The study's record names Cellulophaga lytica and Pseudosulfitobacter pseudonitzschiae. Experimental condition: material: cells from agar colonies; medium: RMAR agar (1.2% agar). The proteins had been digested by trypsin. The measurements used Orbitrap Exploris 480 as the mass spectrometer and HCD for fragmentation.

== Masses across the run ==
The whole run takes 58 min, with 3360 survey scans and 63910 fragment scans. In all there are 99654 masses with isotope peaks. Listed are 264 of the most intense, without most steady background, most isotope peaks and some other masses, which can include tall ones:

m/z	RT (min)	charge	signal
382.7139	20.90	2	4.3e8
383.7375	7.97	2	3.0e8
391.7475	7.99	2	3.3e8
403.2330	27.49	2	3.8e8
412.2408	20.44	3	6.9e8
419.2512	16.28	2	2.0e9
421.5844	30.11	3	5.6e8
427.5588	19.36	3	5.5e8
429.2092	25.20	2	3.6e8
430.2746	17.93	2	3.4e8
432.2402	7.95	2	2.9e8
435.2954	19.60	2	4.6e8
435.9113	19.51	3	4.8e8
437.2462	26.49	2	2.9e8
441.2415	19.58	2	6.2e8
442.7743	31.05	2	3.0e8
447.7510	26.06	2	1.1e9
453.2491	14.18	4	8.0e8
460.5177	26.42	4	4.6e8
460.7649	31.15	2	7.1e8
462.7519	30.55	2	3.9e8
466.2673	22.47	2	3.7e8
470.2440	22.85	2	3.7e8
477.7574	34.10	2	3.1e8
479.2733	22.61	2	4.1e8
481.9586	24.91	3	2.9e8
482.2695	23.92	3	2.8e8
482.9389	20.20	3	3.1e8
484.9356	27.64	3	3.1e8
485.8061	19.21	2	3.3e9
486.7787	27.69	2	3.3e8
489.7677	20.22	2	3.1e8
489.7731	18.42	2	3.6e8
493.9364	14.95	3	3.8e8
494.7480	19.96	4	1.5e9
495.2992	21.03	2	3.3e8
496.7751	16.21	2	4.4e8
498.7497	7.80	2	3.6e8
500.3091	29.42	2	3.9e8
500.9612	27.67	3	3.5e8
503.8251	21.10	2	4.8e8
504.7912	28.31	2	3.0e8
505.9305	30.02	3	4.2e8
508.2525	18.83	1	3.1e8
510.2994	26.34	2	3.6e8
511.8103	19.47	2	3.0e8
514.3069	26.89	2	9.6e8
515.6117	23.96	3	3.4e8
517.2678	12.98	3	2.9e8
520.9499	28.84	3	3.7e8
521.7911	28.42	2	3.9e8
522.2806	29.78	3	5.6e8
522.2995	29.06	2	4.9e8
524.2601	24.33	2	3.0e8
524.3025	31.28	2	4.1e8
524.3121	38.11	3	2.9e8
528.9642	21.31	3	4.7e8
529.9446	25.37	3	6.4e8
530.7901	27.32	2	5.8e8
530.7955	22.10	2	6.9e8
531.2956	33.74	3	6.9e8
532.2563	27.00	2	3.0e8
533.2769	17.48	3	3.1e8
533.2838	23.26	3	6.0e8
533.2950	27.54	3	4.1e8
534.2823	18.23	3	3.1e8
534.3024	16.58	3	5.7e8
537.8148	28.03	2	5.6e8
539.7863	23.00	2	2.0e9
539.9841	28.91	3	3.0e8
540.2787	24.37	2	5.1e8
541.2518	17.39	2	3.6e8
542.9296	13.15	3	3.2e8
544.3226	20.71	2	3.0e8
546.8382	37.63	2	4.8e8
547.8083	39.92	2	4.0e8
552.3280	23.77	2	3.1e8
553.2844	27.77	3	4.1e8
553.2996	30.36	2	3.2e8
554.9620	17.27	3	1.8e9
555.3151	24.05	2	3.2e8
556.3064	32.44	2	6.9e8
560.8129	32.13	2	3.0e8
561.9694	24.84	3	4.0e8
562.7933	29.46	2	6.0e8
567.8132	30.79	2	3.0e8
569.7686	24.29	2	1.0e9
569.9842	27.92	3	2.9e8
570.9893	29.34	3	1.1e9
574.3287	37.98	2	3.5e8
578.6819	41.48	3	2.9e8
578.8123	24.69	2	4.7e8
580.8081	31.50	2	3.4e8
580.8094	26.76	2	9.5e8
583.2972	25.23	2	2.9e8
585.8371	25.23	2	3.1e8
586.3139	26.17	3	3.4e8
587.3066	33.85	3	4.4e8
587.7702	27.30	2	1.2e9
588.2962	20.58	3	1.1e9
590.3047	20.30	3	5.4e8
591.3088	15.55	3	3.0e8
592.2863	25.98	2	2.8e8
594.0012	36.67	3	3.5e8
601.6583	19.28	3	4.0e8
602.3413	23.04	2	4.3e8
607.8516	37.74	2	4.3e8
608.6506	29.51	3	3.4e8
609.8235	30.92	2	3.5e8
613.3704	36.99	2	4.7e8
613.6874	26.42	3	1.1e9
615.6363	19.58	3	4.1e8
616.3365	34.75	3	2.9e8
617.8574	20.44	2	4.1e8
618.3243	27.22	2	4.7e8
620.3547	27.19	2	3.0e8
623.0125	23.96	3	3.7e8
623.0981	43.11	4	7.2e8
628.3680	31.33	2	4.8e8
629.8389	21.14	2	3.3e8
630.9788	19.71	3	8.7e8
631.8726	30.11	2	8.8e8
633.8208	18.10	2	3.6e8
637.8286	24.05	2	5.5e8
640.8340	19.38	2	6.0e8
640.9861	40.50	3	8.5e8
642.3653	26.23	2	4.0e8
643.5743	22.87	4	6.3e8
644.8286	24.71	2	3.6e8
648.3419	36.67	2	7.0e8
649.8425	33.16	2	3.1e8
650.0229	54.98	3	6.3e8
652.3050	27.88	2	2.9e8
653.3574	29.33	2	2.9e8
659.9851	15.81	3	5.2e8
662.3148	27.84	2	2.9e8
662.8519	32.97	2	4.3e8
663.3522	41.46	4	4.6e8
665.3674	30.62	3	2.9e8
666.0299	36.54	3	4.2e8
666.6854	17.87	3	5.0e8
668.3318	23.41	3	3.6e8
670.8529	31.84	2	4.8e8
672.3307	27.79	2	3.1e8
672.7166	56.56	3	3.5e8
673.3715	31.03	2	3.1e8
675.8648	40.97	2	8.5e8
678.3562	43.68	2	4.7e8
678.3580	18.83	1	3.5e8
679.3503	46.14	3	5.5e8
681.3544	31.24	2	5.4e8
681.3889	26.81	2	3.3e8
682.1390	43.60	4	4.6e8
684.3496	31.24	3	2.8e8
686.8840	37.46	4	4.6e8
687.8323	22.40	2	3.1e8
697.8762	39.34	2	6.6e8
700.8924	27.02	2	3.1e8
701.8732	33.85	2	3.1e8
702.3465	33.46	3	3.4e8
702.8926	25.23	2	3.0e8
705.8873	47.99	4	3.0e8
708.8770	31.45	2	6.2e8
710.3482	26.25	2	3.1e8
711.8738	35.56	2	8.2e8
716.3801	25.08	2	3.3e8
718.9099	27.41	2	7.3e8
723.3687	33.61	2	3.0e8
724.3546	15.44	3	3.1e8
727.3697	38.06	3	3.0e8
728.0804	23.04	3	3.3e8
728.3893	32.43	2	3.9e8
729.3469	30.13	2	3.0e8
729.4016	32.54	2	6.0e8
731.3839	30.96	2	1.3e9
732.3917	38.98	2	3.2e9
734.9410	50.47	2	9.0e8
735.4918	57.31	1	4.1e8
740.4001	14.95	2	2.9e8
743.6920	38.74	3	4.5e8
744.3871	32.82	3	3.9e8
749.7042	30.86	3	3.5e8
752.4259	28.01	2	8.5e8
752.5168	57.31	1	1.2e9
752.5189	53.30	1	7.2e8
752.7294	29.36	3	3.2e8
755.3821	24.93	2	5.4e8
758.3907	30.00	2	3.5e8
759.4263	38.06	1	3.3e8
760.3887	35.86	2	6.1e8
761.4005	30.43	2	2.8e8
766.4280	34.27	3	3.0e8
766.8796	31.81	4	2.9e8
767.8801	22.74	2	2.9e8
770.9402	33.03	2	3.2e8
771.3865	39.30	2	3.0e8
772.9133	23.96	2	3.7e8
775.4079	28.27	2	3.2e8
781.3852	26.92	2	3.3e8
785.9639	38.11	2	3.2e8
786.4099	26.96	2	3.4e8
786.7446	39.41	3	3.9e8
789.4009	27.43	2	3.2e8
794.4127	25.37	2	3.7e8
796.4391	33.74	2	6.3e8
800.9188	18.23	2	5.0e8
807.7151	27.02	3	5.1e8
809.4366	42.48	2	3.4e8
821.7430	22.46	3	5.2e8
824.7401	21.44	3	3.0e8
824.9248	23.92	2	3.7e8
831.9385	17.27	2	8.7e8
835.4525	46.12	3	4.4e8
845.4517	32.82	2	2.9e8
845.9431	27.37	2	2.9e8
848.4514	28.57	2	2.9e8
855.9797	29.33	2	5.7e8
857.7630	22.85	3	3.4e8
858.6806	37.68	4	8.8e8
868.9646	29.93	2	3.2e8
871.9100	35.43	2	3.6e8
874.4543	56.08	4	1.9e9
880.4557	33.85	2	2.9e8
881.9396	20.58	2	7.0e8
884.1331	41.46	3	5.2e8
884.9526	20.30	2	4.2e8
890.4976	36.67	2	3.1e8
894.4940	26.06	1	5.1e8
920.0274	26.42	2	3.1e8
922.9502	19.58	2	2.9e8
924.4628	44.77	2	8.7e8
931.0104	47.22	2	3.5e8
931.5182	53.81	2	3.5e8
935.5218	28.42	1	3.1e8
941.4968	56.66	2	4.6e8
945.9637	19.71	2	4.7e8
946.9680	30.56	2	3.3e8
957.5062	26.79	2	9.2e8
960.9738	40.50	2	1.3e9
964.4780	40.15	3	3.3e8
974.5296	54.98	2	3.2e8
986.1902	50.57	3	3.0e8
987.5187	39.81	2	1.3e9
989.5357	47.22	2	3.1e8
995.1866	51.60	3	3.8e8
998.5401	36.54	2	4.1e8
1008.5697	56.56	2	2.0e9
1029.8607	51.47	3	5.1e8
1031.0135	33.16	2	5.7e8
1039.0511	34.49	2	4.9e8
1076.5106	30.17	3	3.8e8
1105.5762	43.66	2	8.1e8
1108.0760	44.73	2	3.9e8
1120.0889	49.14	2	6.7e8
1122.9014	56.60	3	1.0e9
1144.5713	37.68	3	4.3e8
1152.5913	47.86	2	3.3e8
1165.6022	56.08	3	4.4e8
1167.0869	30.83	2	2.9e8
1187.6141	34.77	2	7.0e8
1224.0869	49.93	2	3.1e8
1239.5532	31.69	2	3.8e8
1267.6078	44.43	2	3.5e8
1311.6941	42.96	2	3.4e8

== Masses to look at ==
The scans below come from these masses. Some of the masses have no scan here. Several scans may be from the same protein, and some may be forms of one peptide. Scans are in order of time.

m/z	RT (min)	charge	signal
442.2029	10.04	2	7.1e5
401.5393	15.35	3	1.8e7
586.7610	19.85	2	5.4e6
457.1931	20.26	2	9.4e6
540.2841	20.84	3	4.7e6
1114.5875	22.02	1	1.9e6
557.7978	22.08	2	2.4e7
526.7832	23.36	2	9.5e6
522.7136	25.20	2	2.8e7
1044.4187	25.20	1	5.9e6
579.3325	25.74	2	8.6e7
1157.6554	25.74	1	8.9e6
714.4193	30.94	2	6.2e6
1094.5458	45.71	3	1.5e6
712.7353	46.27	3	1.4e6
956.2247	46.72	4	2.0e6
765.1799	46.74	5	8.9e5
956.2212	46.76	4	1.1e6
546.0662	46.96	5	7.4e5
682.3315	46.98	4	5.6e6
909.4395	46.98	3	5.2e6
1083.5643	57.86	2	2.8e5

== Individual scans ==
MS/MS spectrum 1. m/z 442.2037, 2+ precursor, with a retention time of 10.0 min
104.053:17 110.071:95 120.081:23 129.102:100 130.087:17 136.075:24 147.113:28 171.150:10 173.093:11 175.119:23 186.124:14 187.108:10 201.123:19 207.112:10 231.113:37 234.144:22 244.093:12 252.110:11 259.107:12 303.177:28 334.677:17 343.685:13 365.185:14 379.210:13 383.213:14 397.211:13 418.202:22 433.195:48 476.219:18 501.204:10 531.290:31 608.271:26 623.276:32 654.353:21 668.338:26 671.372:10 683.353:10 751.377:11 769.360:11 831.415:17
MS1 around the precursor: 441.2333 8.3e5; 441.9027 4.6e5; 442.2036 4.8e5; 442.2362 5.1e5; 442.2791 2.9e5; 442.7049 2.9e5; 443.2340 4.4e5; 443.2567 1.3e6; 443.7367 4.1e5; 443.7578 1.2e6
Ranked matches:
- QFDQMSK 98%
Protein: Signal recognition particle protein (ffh, F0RF31)
Interpreted peaks:
- 129.10: y1-H2O
- 433.20: precursor-H2O^2
- 147.11: y1
- 608.27: y5
- 120.08: immonium F
- 234.14: y2
- 476.22: y4-NH3
- 104.05: immonium M
- 130.09: y1-NH3
- 365.19: y3
- 259.11: b2-NH3
- 501.20: b4-H2O
Likely also present: HNLKYHLDGAR [z=3] - y1 175.12, b2 252.11, y3 303.18, y4 418.20, y5 531.29, y7 831.42

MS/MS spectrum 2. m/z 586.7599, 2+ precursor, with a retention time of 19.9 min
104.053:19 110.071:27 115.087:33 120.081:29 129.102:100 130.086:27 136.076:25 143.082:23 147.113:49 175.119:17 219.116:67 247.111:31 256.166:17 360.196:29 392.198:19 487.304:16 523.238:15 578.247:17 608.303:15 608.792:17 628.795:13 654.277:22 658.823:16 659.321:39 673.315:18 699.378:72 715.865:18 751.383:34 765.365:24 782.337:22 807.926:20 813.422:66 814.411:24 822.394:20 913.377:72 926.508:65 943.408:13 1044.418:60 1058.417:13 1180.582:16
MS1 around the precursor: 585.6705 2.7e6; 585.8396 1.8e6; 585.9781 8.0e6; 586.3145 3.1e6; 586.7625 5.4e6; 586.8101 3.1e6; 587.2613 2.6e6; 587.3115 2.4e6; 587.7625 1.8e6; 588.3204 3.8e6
Ranked matches:
- KMMQMMGGMK 99%
Protein: Signal recognition particle protein (ffh, F0RF31)
Interpreted peaks:
- 129.10: y1-H2O
- 913.38: y8
- 1044.42: y9
- 147.11: y1
- 130.09: y1-NH3
- 782.34: y7
- 654.28: y6
- 104.05: immonium M
- 392.20: y4
- 578.25: precursor-NH3^2
- 523.24: y5
Likely also present: M(+15.99)VINPDVNVR [z=2] - y1 175.12, b2 247.11, b3 360.20, y6 699.38, y7 813.42, y8 926.51

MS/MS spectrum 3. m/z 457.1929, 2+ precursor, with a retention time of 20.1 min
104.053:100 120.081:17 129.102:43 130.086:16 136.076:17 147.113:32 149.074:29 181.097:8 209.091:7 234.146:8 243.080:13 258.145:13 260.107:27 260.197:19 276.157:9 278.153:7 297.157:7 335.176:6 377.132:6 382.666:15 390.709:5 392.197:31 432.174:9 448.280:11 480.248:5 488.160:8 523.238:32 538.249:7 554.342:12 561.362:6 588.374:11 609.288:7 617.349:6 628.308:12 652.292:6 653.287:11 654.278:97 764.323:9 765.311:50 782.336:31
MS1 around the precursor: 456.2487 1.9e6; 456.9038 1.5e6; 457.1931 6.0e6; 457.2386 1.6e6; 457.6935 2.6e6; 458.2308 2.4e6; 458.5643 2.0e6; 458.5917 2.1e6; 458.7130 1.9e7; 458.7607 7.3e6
Relative to scan 2, this peptide measures about 259.13 Da lighter. Shared peaks include that scan's y1, y4, y5, y6 and y7.
Ranked matches:
- MQMMGGMK 99%
Protein: Signal recognition particle protein (ffh, F0RF31)
Interpreted peaks:
- 104.05: immonium M
- 654.28: y6
- 765.31: y7-NH3
- 129.10: y1-H2O
- 147.11: y1
- 523.24: y5
- 392.20: y4
- 782.34: y7
- 260.11: b2
- 130.09: y1-NH3
- 243.08: b2-NH3
- 278.15: y2
- 335.18: y3
- 377.13: internal MMGG

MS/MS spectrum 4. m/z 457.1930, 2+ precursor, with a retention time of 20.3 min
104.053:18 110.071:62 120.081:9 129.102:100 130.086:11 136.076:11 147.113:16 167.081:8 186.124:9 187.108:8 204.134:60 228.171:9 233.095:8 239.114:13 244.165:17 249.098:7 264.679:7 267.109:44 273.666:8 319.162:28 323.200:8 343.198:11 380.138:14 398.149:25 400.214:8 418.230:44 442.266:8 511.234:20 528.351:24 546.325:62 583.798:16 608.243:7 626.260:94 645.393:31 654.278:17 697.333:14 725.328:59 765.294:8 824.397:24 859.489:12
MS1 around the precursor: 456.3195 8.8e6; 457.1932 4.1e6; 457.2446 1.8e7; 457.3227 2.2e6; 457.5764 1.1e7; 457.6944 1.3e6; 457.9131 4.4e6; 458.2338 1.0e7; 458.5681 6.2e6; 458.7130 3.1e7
Ranked matches:
- MQMMGGMK 45%
Protein: Signal recognition particle protein (ffh, F0RF31), if the peptide is right
Interpreted peaks:
- 129.10: y1-H2O
- 104.05: immonium M
- 654.28: y6
- 147.11: y1
- 130.09: y1-NH3

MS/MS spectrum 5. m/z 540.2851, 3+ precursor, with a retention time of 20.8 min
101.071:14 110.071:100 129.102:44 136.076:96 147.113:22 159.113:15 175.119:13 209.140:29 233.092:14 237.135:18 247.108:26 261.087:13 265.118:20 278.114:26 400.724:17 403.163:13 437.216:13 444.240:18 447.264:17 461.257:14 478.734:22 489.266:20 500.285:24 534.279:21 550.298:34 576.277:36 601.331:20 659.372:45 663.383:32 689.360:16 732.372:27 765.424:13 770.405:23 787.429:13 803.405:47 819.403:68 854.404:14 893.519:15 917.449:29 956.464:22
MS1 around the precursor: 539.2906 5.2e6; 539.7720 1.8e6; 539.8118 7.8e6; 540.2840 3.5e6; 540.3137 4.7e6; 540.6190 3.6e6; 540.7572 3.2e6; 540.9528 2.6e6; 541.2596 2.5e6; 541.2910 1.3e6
Ranked matches:
- HVEAIIHSMTPVER 99%
Protein: Signal recognition particle protein (ffh, F0RF31)
Interpreted peaks:
- 110.07: immonium H
- 819.40: y7
- 550.30: b5
- 663.38: b6
- 209.14: a2
- 732.37: y6
- 500.29: y4
- 478.73: y8^2
- 956.46: y8
- 534.28: precursor-H2O^3
- 601.33: y5
- 444.24: b8^2
- 237.14: b2
- 400.72: b7^2
- 175.12: y1
- 437.22: b4
Likely also present: YNNIDWQK [z=2] - y1 147.11, b2 278.11, y4 576.28, y5 689.36, y6 803.41, y7 917.45

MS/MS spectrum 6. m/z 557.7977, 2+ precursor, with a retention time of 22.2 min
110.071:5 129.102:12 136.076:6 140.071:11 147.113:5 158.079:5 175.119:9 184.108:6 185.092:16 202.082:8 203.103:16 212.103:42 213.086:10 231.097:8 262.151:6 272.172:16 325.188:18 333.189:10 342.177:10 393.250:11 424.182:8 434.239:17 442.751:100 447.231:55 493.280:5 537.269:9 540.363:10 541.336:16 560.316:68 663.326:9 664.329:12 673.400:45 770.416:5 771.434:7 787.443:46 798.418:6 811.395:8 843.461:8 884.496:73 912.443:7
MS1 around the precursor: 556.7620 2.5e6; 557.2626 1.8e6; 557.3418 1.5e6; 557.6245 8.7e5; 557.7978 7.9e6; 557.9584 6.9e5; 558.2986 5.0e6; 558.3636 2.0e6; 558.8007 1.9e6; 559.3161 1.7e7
Ranked matches:
- ETPNLLNASR 99%
Protein: Signal recognition particle protein (ffh, F0RF31)
Interpreted peaks:
- 442.75: y8^2
- 884.50: y8
- 560.32: y5
- 447.23: y4
- 787.44: y7
- 673.40: y6
- 212.10: internal PN
- 325.19: internal PNL
- 434.24: y8-NH3^2
- 203.10: a2
- 333.19: y3
- 213.09: b2-H2O
- 175.12: y1
- 537.27: b5-H2O
- 231.10: b2
- 424.18: b4-H2O
- 262.15: y2
- 184.11: internal PN-CO
- 770.42: y7-NH3
- 493.28: y9^2

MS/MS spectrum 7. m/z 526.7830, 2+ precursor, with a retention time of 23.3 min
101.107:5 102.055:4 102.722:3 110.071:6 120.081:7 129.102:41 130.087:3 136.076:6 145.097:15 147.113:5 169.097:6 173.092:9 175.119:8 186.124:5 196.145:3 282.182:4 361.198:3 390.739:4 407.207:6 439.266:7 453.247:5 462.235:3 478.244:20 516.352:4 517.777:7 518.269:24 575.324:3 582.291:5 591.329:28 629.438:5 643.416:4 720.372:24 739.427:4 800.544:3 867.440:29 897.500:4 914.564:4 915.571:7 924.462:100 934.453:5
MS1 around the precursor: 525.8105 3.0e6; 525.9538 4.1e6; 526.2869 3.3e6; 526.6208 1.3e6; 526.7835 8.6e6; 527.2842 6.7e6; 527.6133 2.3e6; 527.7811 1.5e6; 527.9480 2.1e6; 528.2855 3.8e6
Ranked matches:
- KGFELAMTR 99%
Protein: 3-isopropylmalate dehydrogenase (leuB, F0RAZ6)
Interpreted peaks:
- 924.46: y8
- 867.44: y7
- 591.33: y5
- 720.37: y6
- 518.27: precursor-NH3^2
- 478.24: y4
- 175.12: y1
- 517.78: precursor-H2O^2
- 120.08: immonium F
- 169.10: b2-NH3
- 407.21: y3
- 186.12: b2
- 101.11: a1
- 102.06: immonium E
- 575.32: b5
- 462.24: b4

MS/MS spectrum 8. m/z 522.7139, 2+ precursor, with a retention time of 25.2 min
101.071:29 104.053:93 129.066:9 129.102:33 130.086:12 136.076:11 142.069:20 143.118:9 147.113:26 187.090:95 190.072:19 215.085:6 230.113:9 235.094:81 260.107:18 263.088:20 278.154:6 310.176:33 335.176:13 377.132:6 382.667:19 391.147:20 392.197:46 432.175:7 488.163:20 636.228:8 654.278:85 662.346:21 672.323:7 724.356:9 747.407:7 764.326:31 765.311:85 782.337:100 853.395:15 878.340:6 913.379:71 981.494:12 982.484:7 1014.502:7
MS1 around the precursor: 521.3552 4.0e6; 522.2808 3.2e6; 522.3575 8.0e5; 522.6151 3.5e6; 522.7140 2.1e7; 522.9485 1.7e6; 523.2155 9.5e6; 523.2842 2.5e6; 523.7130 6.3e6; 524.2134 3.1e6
Against scan 2, this peptide measures about 128.09 Da lighter. Recurring here: scan 2's y1, y4, y6, y7 and y8.
Ranked matches:
- MMQMMGGMK 99%
Protein: Signal recognition particle protein (ffh, F0RF31)
Interpreted peaks:
- 782.34: y7
- 104.05: immonium M
- 654.28: y6
- 765.31: y7-NH3
- 235.09: a2
- 913.38: y8
- 392.20: y4
- 129.10: y1-H2O
- 101.07: immonium Q
- 147.11: y1
- 391.15: b3
- 263.09: b2
- 260.11: internal MQ
- 335.18: y3
- 130.09: y1-NH3
- 377.13: internal MMGG
- 278.15: y2

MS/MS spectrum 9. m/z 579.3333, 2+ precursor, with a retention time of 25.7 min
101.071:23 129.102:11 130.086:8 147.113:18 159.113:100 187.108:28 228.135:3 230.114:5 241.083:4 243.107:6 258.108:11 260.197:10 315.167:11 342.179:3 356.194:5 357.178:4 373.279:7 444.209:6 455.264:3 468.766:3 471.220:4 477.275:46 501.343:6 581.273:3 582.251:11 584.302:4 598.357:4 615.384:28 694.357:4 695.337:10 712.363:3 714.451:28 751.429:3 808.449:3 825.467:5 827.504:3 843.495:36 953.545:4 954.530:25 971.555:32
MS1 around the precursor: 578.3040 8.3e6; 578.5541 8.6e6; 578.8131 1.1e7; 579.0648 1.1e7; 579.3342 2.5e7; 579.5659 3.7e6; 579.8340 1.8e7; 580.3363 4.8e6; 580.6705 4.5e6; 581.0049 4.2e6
Ranked matches:
- SVQEVNQLLK 99%
Protein: Signal recognition particle protein (ffh, F0RF31)
Interpreted peaks:
- 159.11: a2
- 477.28: y8-H2O^2
- 843.50: y7
- 971.56: y8
- 187.11: b2
- 615.38: y5
- 714.45: y6
- 954.53: y8-NH3
- 101.07: immonium Q
- 147.11: y1
- 258.11: internal QE
- 315.17: b3
- 129.10: y1-H2O
- 260.20: y2
- 130.09: y1-NH3
- 373.28: y3
- 444.21: b4
- 243.11: internal NQ
- 501.34: y4
- 230.11: internal QE-CO
- 356.19: internal NQL
- 471.22: internal QEVN
- 357.18: internal VQE
- 953.55: y8-H2O
- 598.36: y5-NH3
- 455.26: internal VNQL
- 228.14: internal VQ
- 342.18: internal VNQ

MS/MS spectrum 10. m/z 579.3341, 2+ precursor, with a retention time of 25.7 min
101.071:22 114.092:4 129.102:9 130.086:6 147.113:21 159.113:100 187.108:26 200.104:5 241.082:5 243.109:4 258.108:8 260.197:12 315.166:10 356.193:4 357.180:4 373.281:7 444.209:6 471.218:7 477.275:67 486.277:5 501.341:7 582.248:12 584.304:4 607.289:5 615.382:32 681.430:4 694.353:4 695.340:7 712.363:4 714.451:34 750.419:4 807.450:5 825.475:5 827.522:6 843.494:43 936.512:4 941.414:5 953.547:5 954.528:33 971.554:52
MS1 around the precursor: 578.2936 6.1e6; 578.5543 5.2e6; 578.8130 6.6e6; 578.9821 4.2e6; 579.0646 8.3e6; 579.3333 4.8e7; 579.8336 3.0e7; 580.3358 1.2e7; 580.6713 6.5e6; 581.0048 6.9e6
The same precursor as scan 9 and at about the same time. Recurring here: that scan's y1, y2, y3, y4, y5, y6, y7 and y8.
Ranked matches:
- SVQEVNQLLK 99%
Protein: Signal recognition particle protein (ffh, F0RF31)
Interpreted peaks:
- 159.11: a2
- 477.28: y8-H2O^2
- 971.55: y8
- 843.49: y7
- 714.45: y6
- 954.53: y8-NH3
- 615.38: y5
- 187.11: b2
- 101.07: immonium Q
- 147.11: y1
- 260.20: y2
- 315.17: b3
- 129.10: y1-H2O
- 258.11: internal QE
- 373.28: y3
- 501.34: y4
- 471.22: internal QEVN
- 444.21: b4
- 130.09: y1-NH3
- 953.55: y8-H2O
- 486.28: y8^2
- 243.11: internal NQ
- 356.19: internal NQL

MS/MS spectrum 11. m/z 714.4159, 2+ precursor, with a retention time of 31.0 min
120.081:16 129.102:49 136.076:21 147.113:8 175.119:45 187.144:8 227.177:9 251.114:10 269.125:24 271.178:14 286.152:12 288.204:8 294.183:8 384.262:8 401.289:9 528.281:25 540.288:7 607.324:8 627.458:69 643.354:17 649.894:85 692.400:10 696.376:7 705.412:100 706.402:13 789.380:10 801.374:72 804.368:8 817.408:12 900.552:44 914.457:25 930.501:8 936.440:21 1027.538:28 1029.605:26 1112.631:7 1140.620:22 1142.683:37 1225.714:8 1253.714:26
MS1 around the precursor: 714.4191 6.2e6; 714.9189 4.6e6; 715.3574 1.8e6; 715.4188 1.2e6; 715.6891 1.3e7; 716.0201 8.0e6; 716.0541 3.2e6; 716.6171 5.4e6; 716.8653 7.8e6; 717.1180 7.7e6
Ranked matches:
- ERIEGTDLIILR 99%
Protein: 3-isopropylmalate dehydrogenase (leuB, F0RAZ6)
Interpreted peaks:
- 705.41: precursor-H2O^2
- 649.89: y11^2
- 801.37: b7
- 627.46: y5
- 175.12: y1
- 900.55: y8
- 1142.68: y10
- 1027.54: b9
- 1029.61: y9
- 1253.71: b11
- 528.28: b4
- 914.46: b8
- 269.13: b2-NH3
- 1140.62: b10
- 271.18: y2-NH3
- 286.15: b2
- 227.18: internal LI
- 401.29: y3
- 1225.71: a11
- 384.26: y3-NH3
- 288.20: y2
- 1112.63: a10

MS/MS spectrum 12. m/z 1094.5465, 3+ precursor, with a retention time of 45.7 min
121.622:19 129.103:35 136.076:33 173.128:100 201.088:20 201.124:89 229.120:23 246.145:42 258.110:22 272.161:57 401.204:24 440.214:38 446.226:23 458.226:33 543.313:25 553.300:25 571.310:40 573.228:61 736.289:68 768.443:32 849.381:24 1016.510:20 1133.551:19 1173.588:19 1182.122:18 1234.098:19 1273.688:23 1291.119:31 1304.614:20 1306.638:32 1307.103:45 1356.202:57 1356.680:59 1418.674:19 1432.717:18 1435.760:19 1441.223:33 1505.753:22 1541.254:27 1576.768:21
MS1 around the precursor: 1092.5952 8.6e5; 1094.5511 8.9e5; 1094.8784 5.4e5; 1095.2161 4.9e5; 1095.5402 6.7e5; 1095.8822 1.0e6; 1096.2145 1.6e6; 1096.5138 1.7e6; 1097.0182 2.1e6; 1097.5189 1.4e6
Ranked matches:
- SLAEGIVTEDLSEGGKAYKTSEVGDWLAENI 90%
Protein: 3-isopropylmalate dehydrogenase (leuB, F0RAZ6)
Interpreted peaks:
- 173.13: a2
- 201.12: b2
- 272.16: b3
- 246.15: y2
- 571.31: b6
- 440.21: b5-H2O
- 1441.22: y27^2
- 136.08: immonium Y
- 458.23: b5
- 1541.25: y29^2
- 553.30: b6-H2O
- 543.31: a6
- 401.20: b4
- 446.23: y4
- 229.12: y2-NH3
- 258.11: internal AEG
- 201.09: internal AE
- 1016.51: y9
- 1133.55: b22^2

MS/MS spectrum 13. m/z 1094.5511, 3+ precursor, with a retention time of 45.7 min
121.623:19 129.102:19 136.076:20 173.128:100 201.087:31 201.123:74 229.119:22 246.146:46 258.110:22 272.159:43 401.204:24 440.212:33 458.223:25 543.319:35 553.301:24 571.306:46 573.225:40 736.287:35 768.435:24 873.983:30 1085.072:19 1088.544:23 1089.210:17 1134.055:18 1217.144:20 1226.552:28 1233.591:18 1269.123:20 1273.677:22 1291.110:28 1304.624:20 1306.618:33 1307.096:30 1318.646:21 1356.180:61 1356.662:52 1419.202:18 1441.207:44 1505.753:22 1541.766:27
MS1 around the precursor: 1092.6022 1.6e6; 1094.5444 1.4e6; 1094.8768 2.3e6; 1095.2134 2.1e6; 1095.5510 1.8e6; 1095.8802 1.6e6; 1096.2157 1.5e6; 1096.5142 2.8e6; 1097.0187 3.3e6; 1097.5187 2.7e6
Same precursor as scan 12 and at about the same time. Shared peaks include scan 12's b2, b3, b4, b5, b6, y2 and y27^2.
Ranked matches:
- SLAEGIVTEDLSEGGKAYKTSEVGDWLAENI 90%
Protein: 3-isopropylmalate dehydrogenase (leuB, F0RAZ6)
Interpreted peaks:
- 173.13: a2
- 201.12: b2
- 1356.18: y25^2
- 571.31: b6
- 246.15: y2
- 1441.21: y27^2
- 272.16: b3
- 440.21: b5-H2O
- 1306.62: y24^2
- 201.09: internal AE
- 458.22: b5
- 553.30: b6-H2O
- 401.20: b4
- 1088.54: precursor-H2O^3
- 1505.75: y28^2
- 258.11: internal AEG
- 229.12: y2-NH3
- 136.08: immonium Y
- 1269.12: b25^2
- 1134.06: y21^2

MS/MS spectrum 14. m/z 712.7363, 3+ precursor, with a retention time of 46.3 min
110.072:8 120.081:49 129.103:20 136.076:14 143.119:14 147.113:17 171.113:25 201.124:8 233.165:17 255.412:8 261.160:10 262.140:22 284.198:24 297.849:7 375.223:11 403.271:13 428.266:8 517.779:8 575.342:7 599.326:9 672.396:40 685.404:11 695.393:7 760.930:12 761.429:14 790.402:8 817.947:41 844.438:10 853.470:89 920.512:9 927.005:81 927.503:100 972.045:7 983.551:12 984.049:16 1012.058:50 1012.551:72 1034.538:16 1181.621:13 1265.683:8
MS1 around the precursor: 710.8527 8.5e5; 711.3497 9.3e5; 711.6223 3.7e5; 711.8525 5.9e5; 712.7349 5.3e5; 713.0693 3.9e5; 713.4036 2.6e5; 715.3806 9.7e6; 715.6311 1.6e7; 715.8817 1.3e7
Ranked matches:
- LGLFANVRPTFTFPSLIDK 99%
Protein: 3-isopropylmalate dehydrogenase (leuB, F0RAZ6)
Interpreted peaks:
- 927.50: y16^2+i
- 853.47: y15^2
- 927.01: y16^2
- 1012.06: y18^2
- 120.08: immonium F
- 817.95: y14^2
- 672.40: y6
- 171.11: b2
- 284.20: b3
- 262.14: y2
- 129.10: y1-H2O
- 147.11: y1
- 233.17: internal LF-CO
- 984.05: y17^2+i
- 761.43: y13^2+i
- 143.12: a2
- 760.93: y13^2
- 983.55: y17^2
- 375.22: y3
- 261.16: internal LF
- 599.33: b6-NH3
- 920.51: y8
- 1265.68: y11
- 201.12: internal SL
- 575.34: y5

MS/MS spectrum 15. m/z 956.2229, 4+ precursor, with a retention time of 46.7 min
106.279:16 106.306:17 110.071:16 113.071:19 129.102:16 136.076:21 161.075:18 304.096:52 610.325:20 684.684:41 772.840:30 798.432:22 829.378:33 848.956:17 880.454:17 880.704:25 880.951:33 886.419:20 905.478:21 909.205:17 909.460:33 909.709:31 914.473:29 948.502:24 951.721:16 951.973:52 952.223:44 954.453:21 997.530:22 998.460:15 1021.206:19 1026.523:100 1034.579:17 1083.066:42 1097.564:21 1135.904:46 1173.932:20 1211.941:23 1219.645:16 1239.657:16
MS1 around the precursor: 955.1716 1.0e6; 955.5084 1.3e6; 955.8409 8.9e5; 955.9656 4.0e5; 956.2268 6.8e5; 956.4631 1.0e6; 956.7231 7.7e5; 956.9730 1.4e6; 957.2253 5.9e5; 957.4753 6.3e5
Ranked matches:
- GMDIDDDAFKHVEAIIHSMTPVERETPNLLNASR 90%
Protein: Signal recognition particle protein (ffh, F0RF31)
Interpreted peaks:
- 1026.52: y18^2
- 304.10: b3
- 951.97: precursor-NH3^4
- 1135.90: y30^3
- 952.22: precursor-NH3^4+i
- 1083.07: y19^2
- 684.68: y18^3
- 909.46: y32^4+i
- 880.95: y31^4+2i
- 829.38: b15^2
- 909.71: y32^4+2i
- 772.84: b14^2
- 914.47: y16^2
- 880.70: y31^4+i
- 1211.94: y32^3
- 798.43: y14^2
- 954.45: b17^2
- 905.48: y24^3
- 1097.56: y29^3
- 161.08: a2
- 848.96: y15^2
- 880.45: y31^4
- 909.21: y32^4
- 951.72: precursor-H2O^4
- 110.07: immonium H
- 1239.66: y22^2

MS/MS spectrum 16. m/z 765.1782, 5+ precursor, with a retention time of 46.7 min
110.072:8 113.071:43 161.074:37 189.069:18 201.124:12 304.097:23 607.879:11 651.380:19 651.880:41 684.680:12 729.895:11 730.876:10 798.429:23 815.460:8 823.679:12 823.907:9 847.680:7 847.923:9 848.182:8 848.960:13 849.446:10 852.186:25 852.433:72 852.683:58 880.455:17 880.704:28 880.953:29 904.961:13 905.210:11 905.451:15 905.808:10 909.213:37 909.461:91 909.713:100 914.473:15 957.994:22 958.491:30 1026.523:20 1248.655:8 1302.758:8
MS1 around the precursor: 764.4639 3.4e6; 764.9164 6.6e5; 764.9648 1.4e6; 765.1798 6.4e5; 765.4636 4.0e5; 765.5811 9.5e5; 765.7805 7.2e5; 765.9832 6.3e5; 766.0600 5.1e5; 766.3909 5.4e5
The same neutral mass as scan 15, at another charge and at about the same time. The peaks in common include scan 15's b3, y14^2, y15^2, y16^2, y18^2 and y18^3.
Ranked matches:
- GMDIDDDAFKHVEAIIHSMTPVERETPNLLNASR 60%
Protein: Signal recognition particle protein (ffh, F0RF31), if the peptide is right
Interpreted peaks:
- 161.07: a2
- 958.49: y17^2+i
- 304.10: b3
- 798.43: y14^2
- 957.99: y17^2
- 1026.52: y18^2
- 189.07: b2
- 914.47: y16^2
- 848.96: y15^2
- 684.68: y18^3
- 110.07: immonium H

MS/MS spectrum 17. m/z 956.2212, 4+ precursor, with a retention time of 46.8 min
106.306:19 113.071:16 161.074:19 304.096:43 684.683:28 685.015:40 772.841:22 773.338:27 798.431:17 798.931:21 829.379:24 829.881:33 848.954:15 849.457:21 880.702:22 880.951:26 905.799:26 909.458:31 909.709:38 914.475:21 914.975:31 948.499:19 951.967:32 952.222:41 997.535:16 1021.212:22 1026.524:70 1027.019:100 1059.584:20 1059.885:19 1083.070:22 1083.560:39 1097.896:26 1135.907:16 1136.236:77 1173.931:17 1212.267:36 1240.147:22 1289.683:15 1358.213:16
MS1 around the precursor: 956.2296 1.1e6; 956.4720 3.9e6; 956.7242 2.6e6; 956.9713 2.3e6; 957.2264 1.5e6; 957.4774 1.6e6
The same precursor as scan 15 and at about the same time. Recurring here: scan 15's b15^2, y14^2, y15^2, y16^2, y18^2, y18^3, y19^2 and y30^3.
Ranked matches:
- GMDIDDDAFKHVEAIIHSMTPVERETPNLLNASR 60%
Protein: Signal recognition particle protein (ffh, F0RF31), if the peptide is right
Interpreted peaks:
- 1027.02: y18^2+i
- 1026.52: y18^2
- 304.10: b3
- 952.22: precursor-NH3^4+i
- 685.02: y18^3+i
- 829.88: b15^2+i
- 951.97: precursor-NH3^4
- 914.98: y16^2+i
- 684.68: y18^3
- 773.34: b14^2+i
- 829.38: b15^2
- 772.84: b14^2
- 1083.07: y19^2
- 914.48: y16^2
- 849.46: y15^2+i
- 798.93: y14^2+i
- 161.07: a2
- 798.43: y14^2
- 1135.91: y30^3
- 848.95: y15^2

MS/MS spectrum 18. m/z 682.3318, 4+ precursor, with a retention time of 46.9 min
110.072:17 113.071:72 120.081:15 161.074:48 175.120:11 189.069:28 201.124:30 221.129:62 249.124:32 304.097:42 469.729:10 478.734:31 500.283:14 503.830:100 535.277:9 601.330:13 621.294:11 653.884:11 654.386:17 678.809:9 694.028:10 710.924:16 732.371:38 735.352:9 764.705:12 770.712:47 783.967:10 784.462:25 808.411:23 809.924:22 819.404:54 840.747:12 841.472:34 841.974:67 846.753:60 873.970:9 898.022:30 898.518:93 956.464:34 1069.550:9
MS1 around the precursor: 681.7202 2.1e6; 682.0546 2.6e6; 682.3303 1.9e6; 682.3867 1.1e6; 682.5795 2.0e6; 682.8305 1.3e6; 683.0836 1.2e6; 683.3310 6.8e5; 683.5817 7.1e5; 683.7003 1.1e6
Relative to scan 15, the neutral mass is about 1095.56 Da lighter. The peaks in common include scan 15's b3. Shifted by that mass, divided by the ion's charge: scan 15's y18^2 to 478.73 (y8^2 here), y19^2 to 535.28 (y9^2 here), y30^3 to 770.71 (y20^3 here), y32^3 to 846.75 (y22^3 here).
Ranked matches:
- GMDIDDDAFKHVEAIIHSMTPVER 99%
Protein: Signal recognition particle protein (ffh, F0RF31)
Interpreted peaks:
- 846.75: y22^3
- 819.40: y7
- 161.07: a2
- 770.71: y20^3
- 304.10: b3
- 732.37: y6
- 956.46: y8
- 478.73: y8^2
- 189.07: b2
- 808.41: y21^3
- 809.92: y14^2
- 110.07: immonium H
- 120.08: immonium F
- 500.28: y4
- 601.33: y5
- 175.12: y1
- 694.03: y18^3
- 469.73: y8-H2O^2
- 1069.55: y9
- 535.28: y9^2
- 873.97: y15^2

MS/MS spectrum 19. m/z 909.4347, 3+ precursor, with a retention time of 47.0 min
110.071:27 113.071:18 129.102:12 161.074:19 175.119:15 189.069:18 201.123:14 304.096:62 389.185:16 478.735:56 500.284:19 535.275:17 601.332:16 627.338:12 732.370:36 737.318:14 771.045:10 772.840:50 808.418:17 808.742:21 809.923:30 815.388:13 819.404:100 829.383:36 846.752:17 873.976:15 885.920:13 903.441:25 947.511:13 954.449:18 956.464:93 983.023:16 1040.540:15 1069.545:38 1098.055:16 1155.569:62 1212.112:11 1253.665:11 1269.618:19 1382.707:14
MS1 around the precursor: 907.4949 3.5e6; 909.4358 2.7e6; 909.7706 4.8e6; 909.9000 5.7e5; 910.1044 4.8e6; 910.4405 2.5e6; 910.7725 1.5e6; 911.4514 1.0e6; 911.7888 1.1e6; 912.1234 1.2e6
Same neutral mass as scan 18, in a different charge state and at about the same time. Recurring here: that scan's y7, y8, y8^2, y9, y9^2, y14^2, y15^2 and y22^3.
Ranked matches:
- GMDIDDDAFKHVEAIIHSMTPVER 99%
Protein: Signal recognition particle protein (ffh, F0RF31)
Interpreted peaks:
- 819.40: y7
- 956.46: y8
- 1155.57: y20^2
- 304.10: b3
- 478.74: y8^2
- 772.84: b14^2
- 1069.55: y9
- 732.37: y6
- 829.38: b15^2
- 809.92: y14^2
- 110.07: immonium H
- 903.44: precursor-H2O^3
- 500.28: y4
- 161.07: a2
- 1269.62: y22^2
- 189.07: b2
- 954.45: b17^2
- 846.75: y22^3
- 535.28: y9^2
- 601.33: y5
- 983.02: y17^2
- 1098.06: y19^2
- 1040.54: y18^2
- 175.12: y1
- 873.98: y15^2
- 1382.71: y12
- 737.32: b13^2
- 947.51: y16^2
- 885.92: b16^2
- 627.34: y11^2
- 1212.11: y21^2
- 1253.67: y11

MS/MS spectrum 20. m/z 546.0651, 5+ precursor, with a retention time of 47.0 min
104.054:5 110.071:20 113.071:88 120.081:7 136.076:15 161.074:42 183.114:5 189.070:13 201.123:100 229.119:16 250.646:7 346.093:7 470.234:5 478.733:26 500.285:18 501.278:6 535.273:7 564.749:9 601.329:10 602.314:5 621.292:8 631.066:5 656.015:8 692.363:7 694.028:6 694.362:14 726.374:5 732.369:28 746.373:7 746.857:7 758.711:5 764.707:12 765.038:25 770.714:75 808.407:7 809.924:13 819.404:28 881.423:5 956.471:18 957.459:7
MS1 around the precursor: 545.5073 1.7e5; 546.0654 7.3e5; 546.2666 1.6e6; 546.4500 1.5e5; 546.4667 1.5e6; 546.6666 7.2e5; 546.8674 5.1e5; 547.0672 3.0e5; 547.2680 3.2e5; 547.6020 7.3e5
Same neutral mass as scan 19, in a different charge state and at about the same time. Shared peaks include scan 19's y4, y5, y6, y7, y8, y8^2, y9^2 and y14^2.
Ranked matches:
- GMDIDDDAFKHVEAIIHSMTPVER 90%
Protein: Signal recognition particle protein (ffh, F0RF31)
Interpreted peaks:
- 201.12: internal DI-CO
- 770.71: y20^3
- 161.07: a2
- 819.40: y7
- 732.37: y6
- 478.73: y8^2
- 110.07: immonium H
- 956.47: y8
- 500.29: y4
- 229.12: internal DI
- 694.36: y18^3+i
- 189.07: b2
- 809.92: y14^2
- 601.33: y5
- 535.27: y9^2
- 808.41: y21^3
- 250.65: y4^2
- 120.08: immonium F
- 694.03: y18^3
- 104.05: immonium M

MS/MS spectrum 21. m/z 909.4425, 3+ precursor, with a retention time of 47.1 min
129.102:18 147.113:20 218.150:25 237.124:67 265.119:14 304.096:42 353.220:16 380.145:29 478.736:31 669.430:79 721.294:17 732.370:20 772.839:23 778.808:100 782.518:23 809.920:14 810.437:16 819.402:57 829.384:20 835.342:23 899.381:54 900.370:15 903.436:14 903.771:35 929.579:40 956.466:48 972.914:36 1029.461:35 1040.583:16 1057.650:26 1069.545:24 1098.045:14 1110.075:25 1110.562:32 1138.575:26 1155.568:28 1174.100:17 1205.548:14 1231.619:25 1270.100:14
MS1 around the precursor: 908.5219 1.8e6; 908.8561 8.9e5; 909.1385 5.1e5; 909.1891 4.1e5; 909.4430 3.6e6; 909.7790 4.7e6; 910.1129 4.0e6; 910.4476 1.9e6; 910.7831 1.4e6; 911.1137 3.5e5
The same neutral mass as scan 18, in a different charge state and at about the same time. The peaks in common include scan 18's b3, y6, y7, y8, y8^2, y9 and y14^2.
Ranked matches:
- GMDIDDDAFKHVEAIIHSMTPVER 90%
Protein: Signal recognition particle protein (ffh, F0RF31)
Interpreted peaks:
- 819.40: y7
- 956.47: y8
- 304.10: b3
- 903.77: precursor-NH3^3
- 478.74: y8^2
- 1155.57: y20^2
- 1069.55: y9
- 772.84: b14^2
- 732.37: y6
- 829.38: b15^2
- 903.44: precursor-H2O^3
- 1098.05: y19^2
- 809.92: y14^2

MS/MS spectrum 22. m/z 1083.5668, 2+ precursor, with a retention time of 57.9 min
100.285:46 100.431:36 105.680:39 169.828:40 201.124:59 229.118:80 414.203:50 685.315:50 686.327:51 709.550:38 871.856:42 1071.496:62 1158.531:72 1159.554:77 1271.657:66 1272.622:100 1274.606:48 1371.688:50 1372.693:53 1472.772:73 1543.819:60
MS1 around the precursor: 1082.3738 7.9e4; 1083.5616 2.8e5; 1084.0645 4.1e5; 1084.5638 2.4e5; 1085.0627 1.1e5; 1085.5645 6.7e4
Ranked matches:
- DIANPLATVLSAAMLFEDFK 75%
Protein: 3-isopropylmalate dehydrogenase (leuB, F0RAZ6), if the peptide is right
Interpreted peaks:
- 229.12: b2
- 1158.53: y10
- 1271.66: y11
- 201.12: a2
- 414.20: b4
- 685.32: y5

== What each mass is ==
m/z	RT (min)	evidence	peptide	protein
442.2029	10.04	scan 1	QFDQMSK	ffh
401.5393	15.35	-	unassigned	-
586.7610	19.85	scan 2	KMMQMMGGMK	ffh
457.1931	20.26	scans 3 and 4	MQMMGGMK	ffh
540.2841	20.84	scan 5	HVEAIIHSMTPVER	ffh
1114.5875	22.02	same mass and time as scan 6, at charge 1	ETPNLLNASR	ffh
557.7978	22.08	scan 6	ETPNLLNASR	ffh
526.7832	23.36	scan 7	KGFELAMTR	leuB
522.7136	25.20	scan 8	MMQMMGGMK	ffh
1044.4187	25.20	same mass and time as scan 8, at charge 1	MMQMMGGMK	ffh
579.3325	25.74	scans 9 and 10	SVQEVNQLLK	ffh
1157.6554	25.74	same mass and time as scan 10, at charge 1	SVQEVNQLLK	ffh
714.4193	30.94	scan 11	ERIEGTDLIILR	leuB
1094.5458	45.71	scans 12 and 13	SLAEGIVTEDLSEGGKAYKTSEVGDWLAENI	leuB
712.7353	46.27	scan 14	LGLFANVRPTFTFPSLIDK	leuB
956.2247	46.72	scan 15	GMDIDDDAFKHVEAIIHSMTPVERETPNLLNASR	ffh
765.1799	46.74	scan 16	GMDIDDDAFKHVEAIIHSMTPVERETPNLLNASR (uncertain)	ffh, if the peptide is right
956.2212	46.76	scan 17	GMDIDDDAFKHVEAIIHSMTPVERETPNLLNASR (uncertain)	ffh, if the peptide is right
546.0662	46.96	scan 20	GMDIDDDAFKHVEAIIHSMTPVER	ffh
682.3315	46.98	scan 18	GMDIDDDAFKHVEAIIHSMTPVER	ffh
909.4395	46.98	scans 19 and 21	GMDIDDDAFKHVEAIIHSMTPVER	ffh
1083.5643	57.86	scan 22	DIANPLATVLSAAMLFEDFK (uncertain)	leuB, if the peptide is right

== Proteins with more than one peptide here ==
- Scans 1, 2, 3, 5, 6, 8, 9, 10, 15, 18, 19, 20 and 21: 9 peptides of Signal recognition particle protein (ffh, F0RF31). These scans cover residues 361-394, 405-421 and 433-442 of its 446 residues. Scans 4, 16 and 17 may belong here too.
- Scans 7, 11, 12, 13 and 14: 4 peptides of 3-isopropylmalate dehydrogenase (leuB, F0RAZ6). These scans cover residues 100-118, 124-135, 172-180 and 321-351 of its 351 residues. Scan 22 may belong here too.